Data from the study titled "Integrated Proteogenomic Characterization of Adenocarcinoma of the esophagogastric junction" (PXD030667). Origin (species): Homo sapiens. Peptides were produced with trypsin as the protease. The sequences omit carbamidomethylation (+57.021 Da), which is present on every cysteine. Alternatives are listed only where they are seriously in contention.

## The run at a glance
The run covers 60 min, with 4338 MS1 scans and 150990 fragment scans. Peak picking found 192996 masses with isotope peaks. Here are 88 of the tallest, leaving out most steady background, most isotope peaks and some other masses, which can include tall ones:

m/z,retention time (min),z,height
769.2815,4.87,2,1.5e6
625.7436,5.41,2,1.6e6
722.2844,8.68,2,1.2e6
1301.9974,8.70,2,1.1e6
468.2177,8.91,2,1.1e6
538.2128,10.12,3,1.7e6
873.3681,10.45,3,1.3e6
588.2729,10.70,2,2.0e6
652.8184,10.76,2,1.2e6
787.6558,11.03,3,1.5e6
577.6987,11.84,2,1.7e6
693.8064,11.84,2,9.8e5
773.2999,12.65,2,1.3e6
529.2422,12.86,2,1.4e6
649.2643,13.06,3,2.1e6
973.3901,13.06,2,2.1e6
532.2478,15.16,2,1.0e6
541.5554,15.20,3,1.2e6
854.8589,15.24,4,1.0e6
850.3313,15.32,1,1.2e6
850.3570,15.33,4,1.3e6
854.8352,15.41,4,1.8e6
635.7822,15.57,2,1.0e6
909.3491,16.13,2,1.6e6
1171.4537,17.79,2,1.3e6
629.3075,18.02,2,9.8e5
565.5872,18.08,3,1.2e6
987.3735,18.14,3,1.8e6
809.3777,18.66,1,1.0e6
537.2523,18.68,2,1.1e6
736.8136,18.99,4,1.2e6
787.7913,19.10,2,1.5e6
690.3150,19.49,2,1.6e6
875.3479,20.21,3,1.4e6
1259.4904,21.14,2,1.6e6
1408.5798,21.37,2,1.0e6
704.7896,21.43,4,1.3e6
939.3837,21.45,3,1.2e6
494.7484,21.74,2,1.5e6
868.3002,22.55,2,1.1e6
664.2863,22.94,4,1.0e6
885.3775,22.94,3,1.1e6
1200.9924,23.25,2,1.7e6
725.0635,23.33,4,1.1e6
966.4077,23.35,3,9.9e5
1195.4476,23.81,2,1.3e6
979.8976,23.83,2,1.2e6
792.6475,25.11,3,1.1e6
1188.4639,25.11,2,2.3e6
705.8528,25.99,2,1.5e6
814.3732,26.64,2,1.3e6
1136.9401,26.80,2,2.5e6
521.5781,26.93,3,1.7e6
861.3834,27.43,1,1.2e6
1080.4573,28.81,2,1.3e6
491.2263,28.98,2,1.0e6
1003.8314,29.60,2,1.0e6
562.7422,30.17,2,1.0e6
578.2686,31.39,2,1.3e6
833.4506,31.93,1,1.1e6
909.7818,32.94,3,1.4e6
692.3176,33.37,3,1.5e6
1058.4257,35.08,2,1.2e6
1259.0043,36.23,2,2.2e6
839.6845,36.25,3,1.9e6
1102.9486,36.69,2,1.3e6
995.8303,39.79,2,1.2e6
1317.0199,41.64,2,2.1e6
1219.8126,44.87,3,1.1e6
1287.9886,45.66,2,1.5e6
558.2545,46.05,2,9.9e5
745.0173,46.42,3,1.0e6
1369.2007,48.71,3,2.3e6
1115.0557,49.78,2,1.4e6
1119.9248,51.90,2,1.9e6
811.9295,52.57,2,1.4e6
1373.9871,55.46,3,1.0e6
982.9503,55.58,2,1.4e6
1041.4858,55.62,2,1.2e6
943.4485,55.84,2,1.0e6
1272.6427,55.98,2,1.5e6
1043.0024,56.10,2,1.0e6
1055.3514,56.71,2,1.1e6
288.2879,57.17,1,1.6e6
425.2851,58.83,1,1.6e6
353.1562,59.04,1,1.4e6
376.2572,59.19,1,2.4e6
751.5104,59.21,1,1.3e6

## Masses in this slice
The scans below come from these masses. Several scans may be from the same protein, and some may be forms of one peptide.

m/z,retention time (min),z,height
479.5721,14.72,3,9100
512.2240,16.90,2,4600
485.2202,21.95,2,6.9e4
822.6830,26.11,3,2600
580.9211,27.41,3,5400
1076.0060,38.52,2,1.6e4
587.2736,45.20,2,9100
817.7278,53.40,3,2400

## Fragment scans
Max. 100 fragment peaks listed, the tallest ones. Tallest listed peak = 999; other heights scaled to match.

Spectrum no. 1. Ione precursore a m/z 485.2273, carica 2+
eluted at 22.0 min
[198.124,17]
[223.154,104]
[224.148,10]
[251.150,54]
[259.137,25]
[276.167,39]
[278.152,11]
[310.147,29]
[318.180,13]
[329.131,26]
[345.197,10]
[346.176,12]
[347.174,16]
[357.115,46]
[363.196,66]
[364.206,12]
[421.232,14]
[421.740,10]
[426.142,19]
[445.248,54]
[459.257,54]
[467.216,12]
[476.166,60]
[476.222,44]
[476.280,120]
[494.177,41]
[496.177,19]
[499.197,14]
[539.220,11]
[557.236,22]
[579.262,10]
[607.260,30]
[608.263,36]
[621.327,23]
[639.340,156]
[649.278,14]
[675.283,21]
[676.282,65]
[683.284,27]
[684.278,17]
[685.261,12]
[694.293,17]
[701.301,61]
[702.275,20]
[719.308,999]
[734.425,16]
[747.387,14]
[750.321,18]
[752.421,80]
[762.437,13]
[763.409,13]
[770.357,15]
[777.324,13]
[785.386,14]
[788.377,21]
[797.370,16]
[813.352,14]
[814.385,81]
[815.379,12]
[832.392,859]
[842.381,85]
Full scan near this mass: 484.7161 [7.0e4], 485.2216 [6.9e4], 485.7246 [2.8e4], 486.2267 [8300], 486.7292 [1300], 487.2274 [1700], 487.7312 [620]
Assignments:
| m/z | ion |
|---|---|
| 276.167 | y2 +TR |
| 363.196 | y3 +S |
| 476.280 | y4 +L |
| 719.308 | y5 +Y[+79.9663] |
| 832.392 | y6 +I |
| 251.150 | b2 +HI |
| 494.177 | b3 +Y[+79.9663] |
| 607.260 | b4 +L |
| 694.293 | b5 +S |
| 259.137 | y2-NH3 |
| 459.257 | y4-NH3 |
| 701.301 | y5-H2O |
| 702.275 | y5-NH3 |
| 814.385 | y6-H2O |
| 476.166 | b3-H2O |
| 676.282 | b5-H2O |
| 777.324 | b6-H2O |
| 223.154 | a2 |
| 579.262 | a4 |
| 476.222 | parent-H2O^2 |
| 557.236 | internal IY[+79.9663]LS |
Best match: HIY[+79.9663]LSTR
Assignment confidence: 99%

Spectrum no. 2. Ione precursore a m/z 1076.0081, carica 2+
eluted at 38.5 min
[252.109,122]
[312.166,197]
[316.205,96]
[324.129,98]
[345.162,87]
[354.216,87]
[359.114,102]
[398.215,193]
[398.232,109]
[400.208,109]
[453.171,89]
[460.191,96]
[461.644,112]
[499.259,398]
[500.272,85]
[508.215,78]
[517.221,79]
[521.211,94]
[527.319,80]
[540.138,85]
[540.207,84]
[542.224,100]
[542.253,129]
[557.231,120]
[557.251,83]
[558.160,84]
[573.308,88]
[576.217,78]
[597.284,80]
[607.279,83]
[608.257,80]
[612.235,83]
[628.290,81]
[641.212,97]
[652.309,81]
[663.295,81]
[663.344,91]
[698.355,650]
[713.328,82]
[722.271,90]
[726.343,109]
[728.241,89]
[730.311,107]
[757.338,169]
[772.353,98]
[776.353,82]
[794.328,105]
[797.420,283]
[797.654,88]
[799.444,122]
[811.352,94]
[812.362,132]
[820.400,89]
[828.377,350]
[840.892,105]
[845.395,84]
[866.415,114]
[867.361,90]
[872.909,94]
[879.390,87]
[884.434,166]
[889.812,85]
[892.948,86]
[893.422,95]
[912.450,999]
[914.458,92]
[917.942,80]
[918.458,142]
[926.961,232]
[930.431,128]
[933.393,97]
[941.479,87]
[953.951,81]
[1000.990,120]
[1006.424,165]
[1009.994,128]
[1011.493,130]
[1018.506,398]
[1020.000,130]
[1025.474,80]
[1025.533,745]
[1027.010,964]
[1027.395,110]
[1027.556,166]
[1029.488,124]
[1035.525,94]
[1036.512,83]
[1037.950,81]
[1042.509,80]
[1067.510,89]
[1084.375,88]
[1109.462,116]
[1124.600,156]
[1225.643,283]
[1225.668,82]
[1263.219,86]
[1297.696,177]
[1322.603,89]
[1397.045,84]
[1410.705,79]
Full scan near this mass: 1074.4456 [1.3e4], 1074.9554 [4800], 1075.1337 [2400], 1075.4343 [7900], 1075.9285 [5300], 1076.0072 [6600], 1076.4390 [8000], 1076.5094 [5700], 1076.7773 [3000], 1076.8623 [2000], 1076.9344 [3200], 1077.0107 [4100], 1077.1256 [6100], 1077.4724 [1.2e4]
Assignments:
| m/z | ion |
|---|---|
| 398.215 | y4 |
| 499.259 | y5 +T |
| 698.355 | y7 +AQ |
| 797.420 | y8 +V |
| 912.450 | y9 +D |
| 1025.533 | y10 +L |
| 1124.600 | y11 +V |
| 1225.643 | y12 +T |
| 1027.395 | b10 |
| 926.961 | y19-H2O^2 |
| 542.253 | b6-H3PO4 |
| 757.338 | b8-H3PO4 |
| 828.377 | b9-H3PO4 |
| 1027.010 | parent-H3PO4^2 |
| 252.109 | internal GGH |
Best match: S[+79.9663]LSQGSTNATVLDVAQTGGHK
Assignment confidence: 35%
Lower-ranked matches: SLSQGS[+79.9663]TNATVLDVAQTGGHK (30%); SLS[+79.9663]QGSTNATVLDVAQTGGHK (20%); SLSQGST[+79.9663]NATVLDVAQTGGHK (15%)

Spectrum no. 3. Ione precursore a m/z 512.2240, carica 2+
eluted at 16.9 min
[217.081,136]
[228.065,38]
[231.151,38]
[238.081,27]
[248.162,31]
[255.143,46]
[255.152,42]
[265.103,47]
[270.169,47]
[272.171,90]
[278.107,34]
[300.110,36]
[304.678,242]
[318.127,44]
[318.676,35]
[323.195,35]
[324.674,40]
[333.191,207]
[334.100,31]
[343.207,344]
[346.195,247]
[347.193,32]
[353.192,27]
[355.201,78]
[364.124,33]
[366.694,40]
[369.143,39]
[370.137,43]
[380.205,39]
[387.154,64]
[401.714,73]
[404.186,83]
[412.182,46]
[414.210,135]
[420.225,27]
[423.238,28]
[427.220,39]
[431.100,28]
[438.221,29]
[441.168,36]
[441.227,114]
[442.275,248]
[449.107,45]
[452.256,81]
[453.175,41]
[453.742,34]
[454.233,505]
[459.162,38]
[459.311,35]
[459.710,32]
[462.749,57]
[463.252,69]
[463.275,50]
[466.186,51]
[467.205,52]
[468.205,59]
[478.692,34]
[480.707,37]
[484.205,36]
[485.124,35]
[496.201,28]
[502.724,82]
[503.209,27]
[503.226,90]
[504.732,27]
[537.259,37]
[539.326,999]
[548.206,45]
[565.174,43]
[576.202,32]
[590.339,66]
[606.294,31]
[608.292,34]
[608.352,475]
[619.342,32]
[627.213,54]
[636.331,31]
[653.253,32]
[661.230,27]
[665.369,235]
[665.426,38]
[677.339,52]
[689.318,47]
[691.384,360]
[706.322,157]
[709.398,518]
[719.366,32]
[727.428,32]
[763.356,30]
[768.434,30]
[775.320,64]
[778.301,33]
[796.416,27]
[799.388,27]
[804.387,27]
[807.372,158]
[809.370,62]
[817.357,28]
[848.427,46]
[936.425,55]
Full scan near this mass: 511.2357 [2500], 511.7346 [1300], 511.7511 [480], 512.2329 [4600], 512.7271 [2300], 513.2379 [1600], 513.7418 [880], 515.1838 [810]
Assignments:
| m/z | ion |
|---|---|
| 272.171 | y2 +PR |
| 343.207 | y3 +A |
| 442.275 | y4 +V |
| 539.326 | y5 +P |
| 270.169 | y5^2 |
| 706.322 | y6 +S[+79.9663] |
| 807.372 | y7 +T |
| 404.186 | y7^2 |
| 936.425 | y8 +E |
| 217.081 | b2 +SE |
| 318.127 | b3 +T |
| 485.124 | b4 +S[+79.9663] |
| 255.143 | y2-NH3 |
| 608.352 | y6-H3PO4 |
| 304.678 | y6-H3PO4^2 |
| 709.398 | y7-H3PO4 |
| 355.201 | y7-H3PO4^2 |
| 459.710 | y8-H2O^2 |
| 387.154 | b4-H3PO4 |
| 484.205 | b5-H3PO4 |
| 503.226 | parent-H2O^2 |
| 364.124 | internal S[+79.9663]PV |
Best match: SETS[+79.9663]PVAPR
Assignment confidence: 99%

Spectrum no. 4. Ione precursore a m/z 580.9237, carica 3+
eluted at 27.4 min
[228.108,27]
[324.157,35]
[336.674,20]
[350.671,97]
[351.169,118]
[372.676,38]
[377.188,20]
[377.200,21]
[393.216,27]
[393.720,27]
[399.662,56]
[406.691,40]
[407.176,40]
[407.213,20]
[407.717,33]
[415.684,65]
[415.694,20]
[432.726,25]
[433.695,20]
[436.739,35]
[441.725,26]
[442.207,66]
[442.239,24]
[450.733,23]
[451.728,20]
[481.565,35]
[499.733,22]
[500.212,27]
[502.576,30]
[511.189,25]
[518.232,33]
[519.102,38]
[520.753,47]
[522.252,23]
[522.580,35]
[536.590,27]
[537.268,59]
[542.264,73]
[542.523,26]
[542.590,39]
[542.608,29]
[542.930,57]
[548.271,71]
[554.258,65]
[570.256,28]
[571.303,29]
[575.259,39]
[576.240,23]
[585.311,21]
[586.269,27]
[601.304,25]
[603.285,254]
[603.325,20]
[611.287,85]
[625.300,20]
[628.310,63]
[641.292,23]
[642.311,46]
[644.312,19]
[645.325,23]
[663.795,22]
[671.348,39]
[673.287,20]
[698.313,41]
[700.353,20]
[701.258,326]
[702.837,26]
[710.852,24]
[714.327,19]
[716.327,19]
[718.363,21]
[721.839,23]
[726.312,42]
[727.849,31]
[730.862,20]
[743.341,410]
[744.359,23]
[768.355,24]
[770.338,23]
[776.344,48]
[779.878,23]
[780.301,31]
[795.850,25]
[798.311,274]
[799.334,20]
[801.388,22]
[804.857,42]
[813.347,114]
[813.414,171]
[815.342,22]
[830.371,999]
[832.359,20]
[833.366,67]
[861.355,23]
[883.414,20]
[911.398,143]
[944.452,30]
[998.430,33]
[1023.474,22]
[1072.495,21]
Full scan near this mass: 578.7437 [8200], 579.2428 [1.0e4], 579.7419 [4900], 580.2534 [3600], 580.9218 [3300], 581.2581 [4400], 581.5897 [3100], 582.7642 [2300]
Assignments:
| m/z | ion |
|---|---|
| 798.311 | y6 |
| 399.662 | y6^2 |
| 911.398 | y7 +L |
| 998.430 | y8 +S |
| 743.341 | b6 |
| 830.371 | b7 +S |
| 415.694 | b7^2 |
| 1072.495 | b9 +LE |
| 571.303 | y5-H3PO4 |
| 780.301 | y6-H2O |
| 350.671 | y6-H3PO4^2 |
| 813.414 | y7-H3PO4 |
| 407.213 | y7-H3PO4^2 |
| 450.733 | y8-H3PO4^2 |
| 726.312 | b6-NH3 |
| 813.347 | b7-NH3 |
| 406.691 | b7-H2O^2 |
| 407.176 | b7-NH3^2 |
| 548.271 | parent-H3PO4^3 |
| 575.259 | parent-NH3^3 |
Best match: QNQSRESLEQAQS[+79.9663]R
Assignment confidence: 90%

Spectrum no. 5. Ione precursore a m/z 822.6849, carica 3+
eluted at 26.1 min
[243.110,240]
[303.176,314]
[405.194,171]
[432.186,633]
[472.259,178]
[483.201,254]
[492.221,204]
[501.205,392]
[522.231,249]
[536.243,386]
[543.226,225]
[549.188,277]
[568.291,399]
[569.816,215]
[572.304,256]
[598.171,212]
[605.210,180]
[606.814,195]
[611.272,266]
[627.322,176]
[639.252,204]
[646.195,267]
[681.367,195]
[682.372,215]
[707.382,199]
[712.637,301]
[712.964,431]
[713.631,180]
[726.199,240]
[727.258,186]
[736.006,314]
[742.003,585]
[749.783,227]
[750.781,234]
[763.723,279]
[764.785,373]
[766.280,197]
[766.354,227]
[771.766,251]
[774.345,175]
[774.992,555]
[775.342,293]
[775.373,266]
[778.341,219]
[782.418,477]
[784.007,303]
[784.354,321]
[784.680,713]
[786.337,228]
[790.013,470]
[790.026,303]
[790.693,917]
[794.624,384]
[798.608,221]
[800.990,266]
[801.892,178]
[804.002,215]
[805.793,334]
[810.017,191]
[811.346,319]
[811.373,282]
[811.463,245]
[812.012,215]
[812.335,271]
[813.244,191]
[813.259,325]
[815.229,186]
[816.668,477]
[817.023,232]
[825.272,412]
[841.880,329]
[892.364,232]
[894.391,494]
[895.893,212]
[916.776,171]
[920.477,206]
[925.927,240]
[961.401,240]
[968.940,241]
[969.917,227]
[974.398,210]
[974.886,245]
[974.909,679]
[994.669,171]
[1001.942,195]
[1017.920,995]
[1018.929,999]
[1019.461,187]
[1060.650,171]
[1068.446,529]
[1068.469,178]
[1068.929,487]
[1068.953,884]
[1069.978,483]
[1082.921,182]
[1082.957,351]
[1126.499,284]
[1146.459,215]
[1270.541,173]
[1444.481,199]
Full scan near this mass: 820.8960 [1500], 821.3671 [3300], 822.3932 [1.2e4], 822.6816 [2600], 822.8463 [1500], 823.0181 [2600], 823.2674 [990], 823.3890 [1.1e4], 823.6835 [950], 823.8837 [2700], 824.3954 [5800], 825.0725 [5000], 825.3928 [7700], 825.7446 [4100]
Assignments:
| m/z | ion |
|---|---|
| 303.176 | y2 +QR |
| 568.291 | y4 +QH |
| 782.418 | y6 +TI |
| 894.391 | y15^2 |
| 974.398 | y16^2 +C |
| 1017.920 | y17^2 +S |
| 1068.446 | y18^2 +T |
| 712.637 | y18^3 |
| 432.186 | b4 |
| 766.280 | b7 +SCS |
| 1146.459 | b20^2 |
| 801.892 | y14-H3PO4^2 |
| 841.880 | y14-H2O^2 |
| 968.940 | y17-H3PO4^2 |
| 1019.461 | y18-H3PO4^2 |
| 501.205 | b5-H2O |
| 790.026 | parent-H3PO4^3 |
| 816.668 | parent-H2O^3 |
| 1068.953 | y18^2+i |
Best match: GSWTSCSSGS[+79.9663]HDNIQTIQHQR
Assignment confidence: 50%
Lower-ranked matches: GSWTSCSS[+79.9663]GSHDNIQTIQHQR (35%); GSWTSCSSGSHDNIQT[+79.9663]IQHQR (10%)

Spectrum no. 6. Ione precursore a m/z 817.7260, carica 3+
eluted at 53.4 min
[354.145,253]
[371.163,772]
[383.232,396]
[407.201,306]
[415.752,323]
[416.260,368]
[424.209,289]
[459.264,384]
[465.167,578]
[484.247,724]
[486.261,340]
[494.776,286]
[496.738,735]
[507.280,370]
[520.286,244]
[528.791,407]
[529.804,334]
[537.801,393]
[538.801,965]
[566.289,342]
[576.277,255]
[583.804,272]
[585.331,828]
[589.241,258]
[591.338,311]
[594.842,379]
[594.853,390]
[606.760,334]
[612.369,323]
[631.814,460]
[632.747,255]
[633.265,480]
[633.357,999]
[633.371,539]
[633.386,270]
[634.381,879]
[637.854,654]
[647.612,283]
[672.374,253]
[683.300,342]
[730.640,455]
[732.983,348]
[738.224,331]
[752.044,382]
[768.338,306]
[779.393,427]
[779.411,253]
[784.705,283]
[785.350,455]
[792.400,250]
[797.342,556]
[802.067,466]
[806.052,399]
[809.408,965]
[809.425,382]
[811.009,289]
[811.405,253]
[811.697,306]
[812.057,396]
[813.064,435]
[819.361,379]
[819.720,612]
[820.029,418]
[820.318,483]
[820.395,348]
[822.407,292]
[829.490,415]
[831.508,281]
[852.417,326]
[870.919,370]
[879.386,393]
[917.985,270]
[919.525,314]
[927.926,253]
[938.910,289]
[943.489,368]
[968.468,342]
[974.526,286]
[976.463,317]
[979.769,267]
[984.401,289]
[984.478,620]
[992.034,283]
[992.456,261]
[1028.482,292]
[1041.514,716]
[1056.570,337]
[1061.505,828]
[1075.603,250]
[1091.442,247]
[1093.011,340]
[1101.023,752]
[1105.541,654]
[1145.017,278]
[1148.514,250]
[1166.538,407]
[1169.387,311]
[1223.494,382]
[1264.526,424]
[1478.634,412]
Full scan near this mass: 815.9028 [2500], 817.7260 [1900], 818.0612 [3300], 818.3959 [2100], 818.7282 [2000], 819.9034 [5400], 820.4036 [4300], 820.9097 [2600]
Assignments:
| m/z | ion |
|---|---|
| 371.163 | y3 +QSH |
| 484.247 | y4 +L |
| 809.408 | y7 +PDL |
| 589.241 | y10^2 +S[+79.9663]SN |
| 1264.526 | y11 +S |
| 1478.634 | y13 +TL |
| 768.338 | y14^2 +G |
| 1101.023 | y21^2 |
| 520.286 | b5 |
| 633.371 | b6 +L |
| 829.490 | b8 +PV |
| 537.801 | b11^2 +SGT |
| 637.854 | b13^2 +LS |
| 927.926 | b18^2 |
| 984.478 | b19^2 +L |
| 354.145 | y3-NH3 |
| 792.400 | y7-NH3 |
| 496.738 | y9-H2O^2 |
| 1166.538 | y11-H3PO4 |
| 1056.570 | b11-H2O |
| 528.791 | b11-H2O^2 |
| 585.331 | b12-H2O^2 |
| 672.374 | b14-H3PO4^2 |
| 992.034 | b20-H3PO4^2 |
| 812.057 | parent-NH3^3 |
Best match: HIPTALPVSGTLSS[+79.9663]SNPDLLQSH
Assignment confidence: 45%
Lower-ranked matches: HIPTALPVSGTLSSS[+79.9663]NPDLLQSH (45%)

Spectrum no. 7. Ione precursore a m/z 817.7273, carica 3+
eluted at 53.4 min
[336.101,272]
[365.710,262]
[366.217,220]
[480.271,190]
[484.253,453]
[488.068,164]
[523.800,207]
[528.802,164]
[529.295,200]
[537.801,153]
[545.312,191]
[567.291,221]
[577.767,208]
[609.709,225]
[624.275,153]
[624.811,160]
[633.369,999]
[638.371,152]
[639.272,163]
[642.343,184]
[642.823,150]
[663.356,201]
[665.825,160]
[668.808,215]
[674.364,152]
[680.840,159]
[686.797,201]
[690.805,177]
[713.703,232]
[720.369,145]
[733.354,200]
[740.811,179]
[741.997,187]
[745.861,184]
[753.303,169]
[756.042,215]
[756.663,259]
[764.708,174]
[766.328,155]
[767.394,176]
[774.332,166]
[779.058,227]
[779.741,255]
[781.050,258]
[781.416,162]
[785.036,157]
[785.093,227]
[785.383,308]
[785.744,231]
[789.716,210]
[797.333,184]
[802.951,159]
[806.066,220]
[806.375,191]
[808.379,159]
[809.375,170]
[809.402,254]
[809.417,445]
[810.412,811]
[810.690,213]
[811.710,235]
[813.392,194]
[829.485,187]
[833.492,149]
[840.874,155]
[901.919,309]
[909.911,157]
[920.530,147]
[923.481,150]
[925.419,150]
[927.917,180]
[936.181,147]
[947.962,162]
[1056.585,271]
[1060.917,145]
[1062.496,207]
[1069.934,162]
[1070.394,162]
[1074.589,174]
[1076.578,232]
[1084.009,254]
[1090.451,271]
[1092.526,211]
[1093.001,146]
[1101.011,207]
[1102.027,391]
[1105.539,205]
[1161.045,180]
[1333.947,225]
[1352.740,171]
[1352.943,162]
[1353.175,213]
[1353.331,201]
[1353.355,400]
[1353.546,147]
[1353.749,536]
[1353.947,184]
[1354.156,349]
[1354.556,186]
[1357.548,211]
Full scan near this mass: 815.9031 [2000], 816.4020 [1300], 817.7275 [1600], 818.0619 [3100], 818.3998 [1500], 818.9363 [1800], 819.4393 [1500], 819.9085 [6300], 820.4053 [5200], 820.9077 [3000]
Assignments:
| m/z | ion |
|---|---|
| 484.253 | y4 |
| 809.417 | y7 +PDL |
| 1090.451 | y9 +S[+79.9663]N |
| 909.911 | y17^2 |
| 1101.011 | y21^2 |
| 633.369 | b6 |
| 365.710 | b7^2 +P |
| 829.485 | b8 +V |
| 1074.589 | b11 +SGT |
| 537.801 | b11^2 |
| 927.917 | b18^2 |
| 1092.526 | y21-NH3^2 |
| 1056.585 | b11-H2O |
| 528.802 | b11-H2O^2 |
| 813.392 | b16-NH3^2 |
Best match: HIPTALPVSGTLSSS[+79.9663]NPDLLQSH
Assignment confidence: 25%
Lower-ranked matches: HIPTALPVSGTLSS[+79.9663]SNPDLLQSH (10%); HIPTALPVSGTLS[+79.9663]SSNPDLLQSH (10%); something unlisted (55%)

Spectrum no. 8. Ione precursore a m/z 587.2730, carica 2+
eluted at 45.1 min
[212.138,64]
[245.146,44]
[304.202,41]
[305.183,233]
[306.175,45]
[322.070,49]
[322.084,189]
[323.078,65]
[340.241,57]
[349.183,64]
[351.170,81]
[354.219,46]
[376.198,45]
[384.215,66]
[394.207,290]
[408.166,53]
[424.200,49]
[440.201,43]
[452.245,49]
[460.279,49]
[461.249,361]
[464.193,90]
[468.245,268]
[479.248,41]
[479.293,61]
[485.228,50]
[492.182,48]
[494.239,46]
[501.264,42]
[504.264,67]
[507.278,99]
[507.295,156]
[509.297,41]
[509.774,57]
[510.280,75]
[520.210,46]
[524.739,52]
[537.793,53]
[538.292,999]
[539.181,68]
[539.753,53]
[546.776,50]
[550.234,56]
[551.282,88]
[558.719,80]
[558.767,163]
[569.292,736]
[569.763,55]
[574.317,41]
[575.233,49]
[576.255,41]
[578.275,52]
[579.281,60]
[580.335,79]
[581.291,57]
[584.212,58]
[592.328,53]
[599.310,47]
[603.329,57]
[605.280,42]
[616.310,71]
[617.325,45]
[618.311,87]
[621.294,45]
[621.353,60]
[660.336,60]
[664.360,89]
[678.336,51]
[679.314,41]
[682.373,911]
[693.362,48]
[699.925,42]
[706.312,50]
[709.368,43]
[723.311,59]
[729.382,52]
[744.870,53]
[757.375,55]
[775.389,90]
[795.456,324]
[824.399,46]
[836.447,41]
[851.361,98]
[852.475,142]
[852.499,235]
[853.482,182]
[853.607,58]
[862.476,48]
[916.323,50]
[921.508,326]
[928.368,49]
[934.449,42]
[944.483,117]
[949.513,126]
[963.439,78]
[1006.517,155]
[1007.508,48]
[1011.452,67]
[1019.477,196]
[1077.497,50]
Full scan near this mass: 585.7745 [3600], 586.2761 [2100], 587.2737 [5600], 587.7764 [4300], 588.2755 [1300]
Assignments:
| m/z | ion |
|---|---|
| 305.183 | y3 +TGK |
| 468.245 | y4 +Y |
| 569.292 | y5 +T |
| 682.373 | y6 +L |
| 795.456 | y7 +L |
| 852.475 | y8 +G |
| 1019.477 | y9 +S[+79.9663] |
| 558.767 | y10^2 +P |
| 322.084 | b3 +GPS[+79.9663] |
| 492.182 | b5 +GL |
| 706.312 | b7 +LT |
| 551.282 | y5-H2O |
| 664.360 | y6-H2O |
| 921.508 | y9-H3PO4 |
| 461.249 | y9-H3PO4^2 |
| 509.774 | y10-H3PO4^2 |
| 394.207 | b5-H3PO4 |
| 507.295 | b6-H3PO4 |
| 851.361 | b8-H2O |
| 538.292 | parent-H3PO4^2 |
| 578.275 | parent-H2O^2 |
| 479.248 | internal LTYT |
Best match: GPS[+79.9663]GLLTYTGK
Assignment confidence: 99%

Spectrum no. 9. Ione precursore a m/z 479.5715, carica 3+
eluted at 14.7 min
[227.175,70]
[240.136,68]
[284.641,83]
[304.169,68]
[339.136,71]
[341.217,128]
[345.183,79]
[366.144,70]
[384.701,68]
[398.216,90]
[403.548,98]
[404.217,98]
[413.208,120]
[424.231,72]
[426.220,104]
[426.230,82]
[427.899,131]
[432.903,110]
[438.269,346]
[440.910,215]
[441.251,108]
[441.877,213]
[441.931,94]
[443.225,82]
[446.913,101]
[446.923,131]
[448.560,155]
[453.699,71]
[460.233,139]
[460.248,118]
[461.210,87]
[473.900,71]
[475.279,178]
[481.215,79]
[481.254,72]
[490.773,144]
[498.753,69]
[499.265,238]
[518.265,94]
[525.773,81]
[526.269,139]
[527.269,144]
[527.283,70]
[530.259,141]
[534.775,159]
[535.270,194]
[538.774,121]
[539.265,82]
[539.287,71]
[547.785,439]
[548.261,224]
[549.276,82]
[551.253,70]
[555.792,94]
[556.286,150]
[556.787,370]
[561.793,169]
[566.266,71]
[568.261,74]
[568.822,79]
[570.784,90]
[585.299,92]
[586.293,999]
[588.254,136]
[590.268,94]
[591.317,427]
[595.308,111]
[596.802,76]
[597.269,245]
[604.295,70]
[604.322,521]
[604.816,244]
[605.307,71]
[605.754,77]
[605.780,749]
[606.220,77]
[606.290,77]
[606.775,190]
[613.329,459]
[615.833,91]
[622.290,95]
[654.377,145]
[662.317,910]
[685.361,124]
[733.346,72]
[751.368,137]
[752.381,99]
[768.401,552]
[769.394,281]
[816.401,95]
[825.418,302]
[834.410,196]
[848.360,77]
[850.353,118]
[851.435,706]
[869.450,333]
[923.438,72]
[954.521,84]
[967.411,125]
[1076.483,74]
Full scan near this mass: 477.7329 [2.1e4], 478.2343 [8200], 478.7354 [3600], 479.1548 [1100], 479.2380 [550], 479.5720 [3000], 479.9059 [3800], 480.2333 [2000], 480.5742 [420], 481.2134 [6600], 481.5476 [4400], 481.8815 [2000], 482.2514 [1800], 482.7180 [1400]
Assignments:
| m/z | ion |
|---|---|
| 499.265 | y4 |
| 586.293 | y5 +S |
| 685.361 | y6 +V |
| 967.411 | y8 +TT[+79.9663] |
| 548.261 | y9^2 +K |
| 605.780 | y10^2 +D |
| 662.317 | y11^2 +L |
| 441.877 | y11^3 |
| 227.175 | b2 +LL |
| 851.435 | b7 |
| 426.220 | b7^2 |
| 345.183 | y3-NH3 |
| 481.254 | y4-H2O |
| 284.641 | y5-H2O^2 |
| 768.401 | y7-H3PO4 |
| 848.360 | y7-H2O |
| 384.701 | y7-H3PO4^2 |
| 869.450 | y8-H3PO4 |
| 539.265 | y9-H2O^2 |
| 556.787 | y10-H3PO4^2 |
| 597.269 | y10-NH3^2 |
| 613.329 | y11-H3PO4^2 |
| 654.377 | b6-H3PO4 |
| 834.410 | b7-NH3 |
| 446.913 | parent-H3PO4^3 |
| 473.900 | parent-NH3^3 |
Best match: LLDKTT[+79.9663]VSHNTK
Assignment confidence: 95%

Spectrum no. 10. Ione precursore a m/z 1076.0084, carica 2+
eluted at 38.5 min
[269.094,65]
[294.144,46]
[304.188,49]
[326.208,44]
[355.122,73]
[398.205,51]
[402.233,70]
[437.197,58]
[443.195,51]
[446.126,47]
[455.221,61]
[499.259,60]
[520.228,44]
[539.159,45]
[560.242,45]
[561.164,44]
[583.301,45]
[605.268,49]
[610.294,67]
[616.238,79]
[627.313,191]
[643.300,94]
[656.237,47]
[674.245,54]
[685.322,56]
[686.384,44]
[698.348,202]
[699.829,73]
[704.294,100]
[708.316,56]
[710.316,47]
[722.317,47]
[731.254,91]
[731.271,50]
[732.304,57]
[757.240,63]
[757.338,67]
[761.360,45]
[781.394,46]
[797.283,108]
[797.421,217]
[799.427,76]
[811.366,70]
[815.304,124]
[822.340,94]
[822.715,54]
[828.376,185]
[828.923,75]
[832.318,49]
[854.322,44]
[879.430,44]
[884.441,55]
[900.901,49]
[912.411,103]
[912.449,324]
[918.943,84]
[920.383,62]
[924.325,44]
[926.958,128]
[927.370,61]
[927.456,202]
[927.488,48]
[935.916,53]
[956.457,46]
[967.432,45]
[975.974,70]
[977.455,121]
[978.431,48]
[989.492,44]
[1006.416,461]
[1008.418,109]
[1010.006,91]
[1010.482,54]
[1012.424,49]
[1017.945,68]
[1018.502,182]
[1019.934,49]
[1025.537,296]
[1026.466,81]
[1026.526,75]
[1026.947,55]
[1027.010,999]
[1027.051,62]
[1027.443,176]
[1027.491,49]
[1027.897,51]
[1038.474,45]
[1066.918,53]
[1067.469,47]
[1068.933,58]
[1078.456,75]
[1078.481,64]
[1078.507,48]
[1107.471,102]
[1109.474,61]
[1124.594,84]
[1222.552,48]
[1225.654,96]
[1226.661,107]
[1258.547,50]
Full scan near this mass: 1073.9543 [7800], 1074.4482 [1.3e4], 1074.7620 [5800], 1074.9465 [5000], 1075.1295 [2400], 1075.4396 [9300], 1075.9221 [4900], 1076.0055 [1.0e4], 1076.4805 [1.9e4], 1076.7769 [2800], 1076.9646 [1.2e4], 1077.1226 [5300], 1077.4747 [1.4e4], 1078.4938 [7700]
Assignments:
| m/z | ion |
|---|---|
| 499.259 | y5 |
| 627.313 | y6 +Q |
| 698.348 | y7 +A |
| 797.421 | y8 +V |
| 912.449 | y9 +D |
| 1025.537 | y10 +L |
| 1124.594 | y11 +V |
| 1225.654 | y12 +T |
| 610.294 | y6-NH3 |
| 926.958 | y19-H3PO4^2 |
| 967.432 | y19-NH3^2 |
| 398.205 | b4-H3PO4 |
| 455.221 | b5-H3PO4 |
| 643.300 | b7-H3PO4 |
| 757.338 | b8-H3PO4 |
| 828.376 | b9-H3PO4 |
| 1222.552 | b12-NH3 |
| 1027.010 | parent-H3PO4^2 |
| 1067.469 | parent-NH3^2 |
| 927.456 | y19-H3PO4^2+i |
| 1226.661 | y12+i |
Best match: SLS[+79.9663]QGSTNATVLDVAQTGGHK
Assignment confidence: 25%
Lower-ranked matches: SLSQGST[+79.9663]NATVLDVAQTGGHK (25%); S[+79.9663]LSQGSTNATVLDVAQTGGHK (25%); SLSQGS[+79.9663]TNATVLDVAQTGGHK (20%)

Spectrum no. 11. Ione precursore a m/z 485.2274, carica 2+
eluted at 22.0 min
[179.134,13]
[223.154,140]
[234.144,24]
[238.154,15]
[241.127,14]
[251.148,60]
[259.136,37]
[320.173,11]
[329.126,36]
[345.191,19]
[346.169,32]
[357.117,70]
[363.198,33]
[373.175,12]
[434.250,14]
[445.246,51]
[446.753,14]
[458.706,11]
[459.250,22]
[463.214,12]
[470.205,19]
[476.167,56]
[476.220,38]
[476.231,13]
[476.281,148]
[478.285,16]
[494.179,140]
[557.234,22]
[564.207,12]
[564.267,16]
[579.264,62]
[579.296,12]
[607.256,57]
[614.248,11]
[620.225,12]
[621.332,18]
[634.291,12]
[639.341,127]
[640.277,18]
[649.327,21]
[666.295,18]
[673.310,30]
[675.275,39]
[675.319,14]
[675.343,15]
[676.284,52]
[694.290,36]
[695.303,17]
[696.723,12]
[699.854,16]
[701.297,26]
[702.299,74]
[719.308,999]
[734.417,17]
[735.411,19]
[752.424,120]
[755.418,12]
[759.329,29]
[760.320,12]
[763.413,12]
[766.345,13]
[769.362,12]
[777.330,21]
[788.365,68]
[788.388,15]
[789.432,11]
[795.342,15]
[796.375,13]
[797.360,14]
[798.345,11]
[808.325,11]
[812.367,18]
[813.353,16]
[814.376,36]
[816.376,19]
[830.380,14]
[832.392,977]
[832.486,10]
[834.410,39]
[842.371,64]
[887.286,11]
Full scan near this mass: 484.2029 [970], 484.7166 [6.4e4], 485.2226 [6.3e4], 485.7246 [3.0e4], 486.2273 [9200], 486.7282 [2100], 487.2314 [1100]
Same precursor as scan 1 and at about the same time. Recurring here: scan 1's b2, b3, b4, b5, y3, y4, y5 and y6.
Assignments:
| m/z | ion |
|---|---|
| 363.198 | y3 +STR |
| 476.281 | y4 +L |
| 719.308 | y5 +Y[+79.9663] |
| 832.392 | y6 +I |
| 251.148 | b2 +HI |
| 494.179 | b3 +Y[+79.9663] |
| 607.256 | b4 +L |
| 694.290 | b5 +S |
| 795.342 | b6 +T |
| 259.136 | y2-NH3 |
| 345.191 | y3-H2O |
| 346.169 | y3-NH3 |
| 459.250 | y4-NH3 |
| 701.297 | y5-H2O |
| 814.376 | y6-H2O |
| 476.167 | b3-H2O |
| 676.284 | b5-H2O |
| 777.330 | b6-H2O |
| 223.154 | a2 |
| 579.264 | a4 |
| 666.295 | a5 |
| 476.231 | parent-H2O^2 |
| 329.126 | internal IY[+79.9663]-CO |
| 357.117 | internal IY[+79.9663] |
| 470.205 | internal IY[+79.9663]L |
| 557.234 | internal IY[+79.9663]LS |
Best match: HIY[+79.9663]LSTR
Assignment confidence: 99%

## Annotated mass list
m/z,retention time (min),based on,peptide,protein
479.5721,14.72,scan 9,LLDKTT[+79.9663]VSHNTK,CYB5R1
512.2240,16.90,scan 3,SETS[+79.9663]PVAPR,RAPGEF2
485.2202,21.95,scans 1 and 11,HIY[+79.9663]LSTR,CYB5R1
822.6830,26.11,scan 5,GSWTSCSSGS[+79.9663]HDNIQTIQHQR (site uncertain),RAPGEF2
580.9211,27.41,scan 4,QNQSRESLEQAQS[+79.9663]R,RAPGEF2
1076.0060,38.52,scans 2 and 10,S[+79.9663]LSQGSTNATVLDVAQTGGHK (site uncertain),RAPGEF2
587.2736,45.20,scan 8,GPS[+79.9663]GLLTYTGK,CYB5R1
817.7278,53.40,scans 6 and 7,HIPTALPVSGTLSS[+79.9663]SNPDLLQSH (site uncertain),RAPGEF2

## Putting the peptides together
- Scans 1, 8, 9 and 11: 3 peptides of NADH-cytochrome b5 reductase 1 (CYB5R1, Q9UHQ9). These scans cover residues 51-62, 82-88 and 148-158 of its 305 residues.
- Scans 2, 3, 4, 5, 6 and 10: 5 peptides of Rap guanine nucleotide exchange factor 2 (RAPGEF2, Q9Y4G8). These scans cover residues 571-593, 933-953, 1019-1027, 1247-1267 and 1310-1323 of its 1499 residues. Scan 7 may belong here too.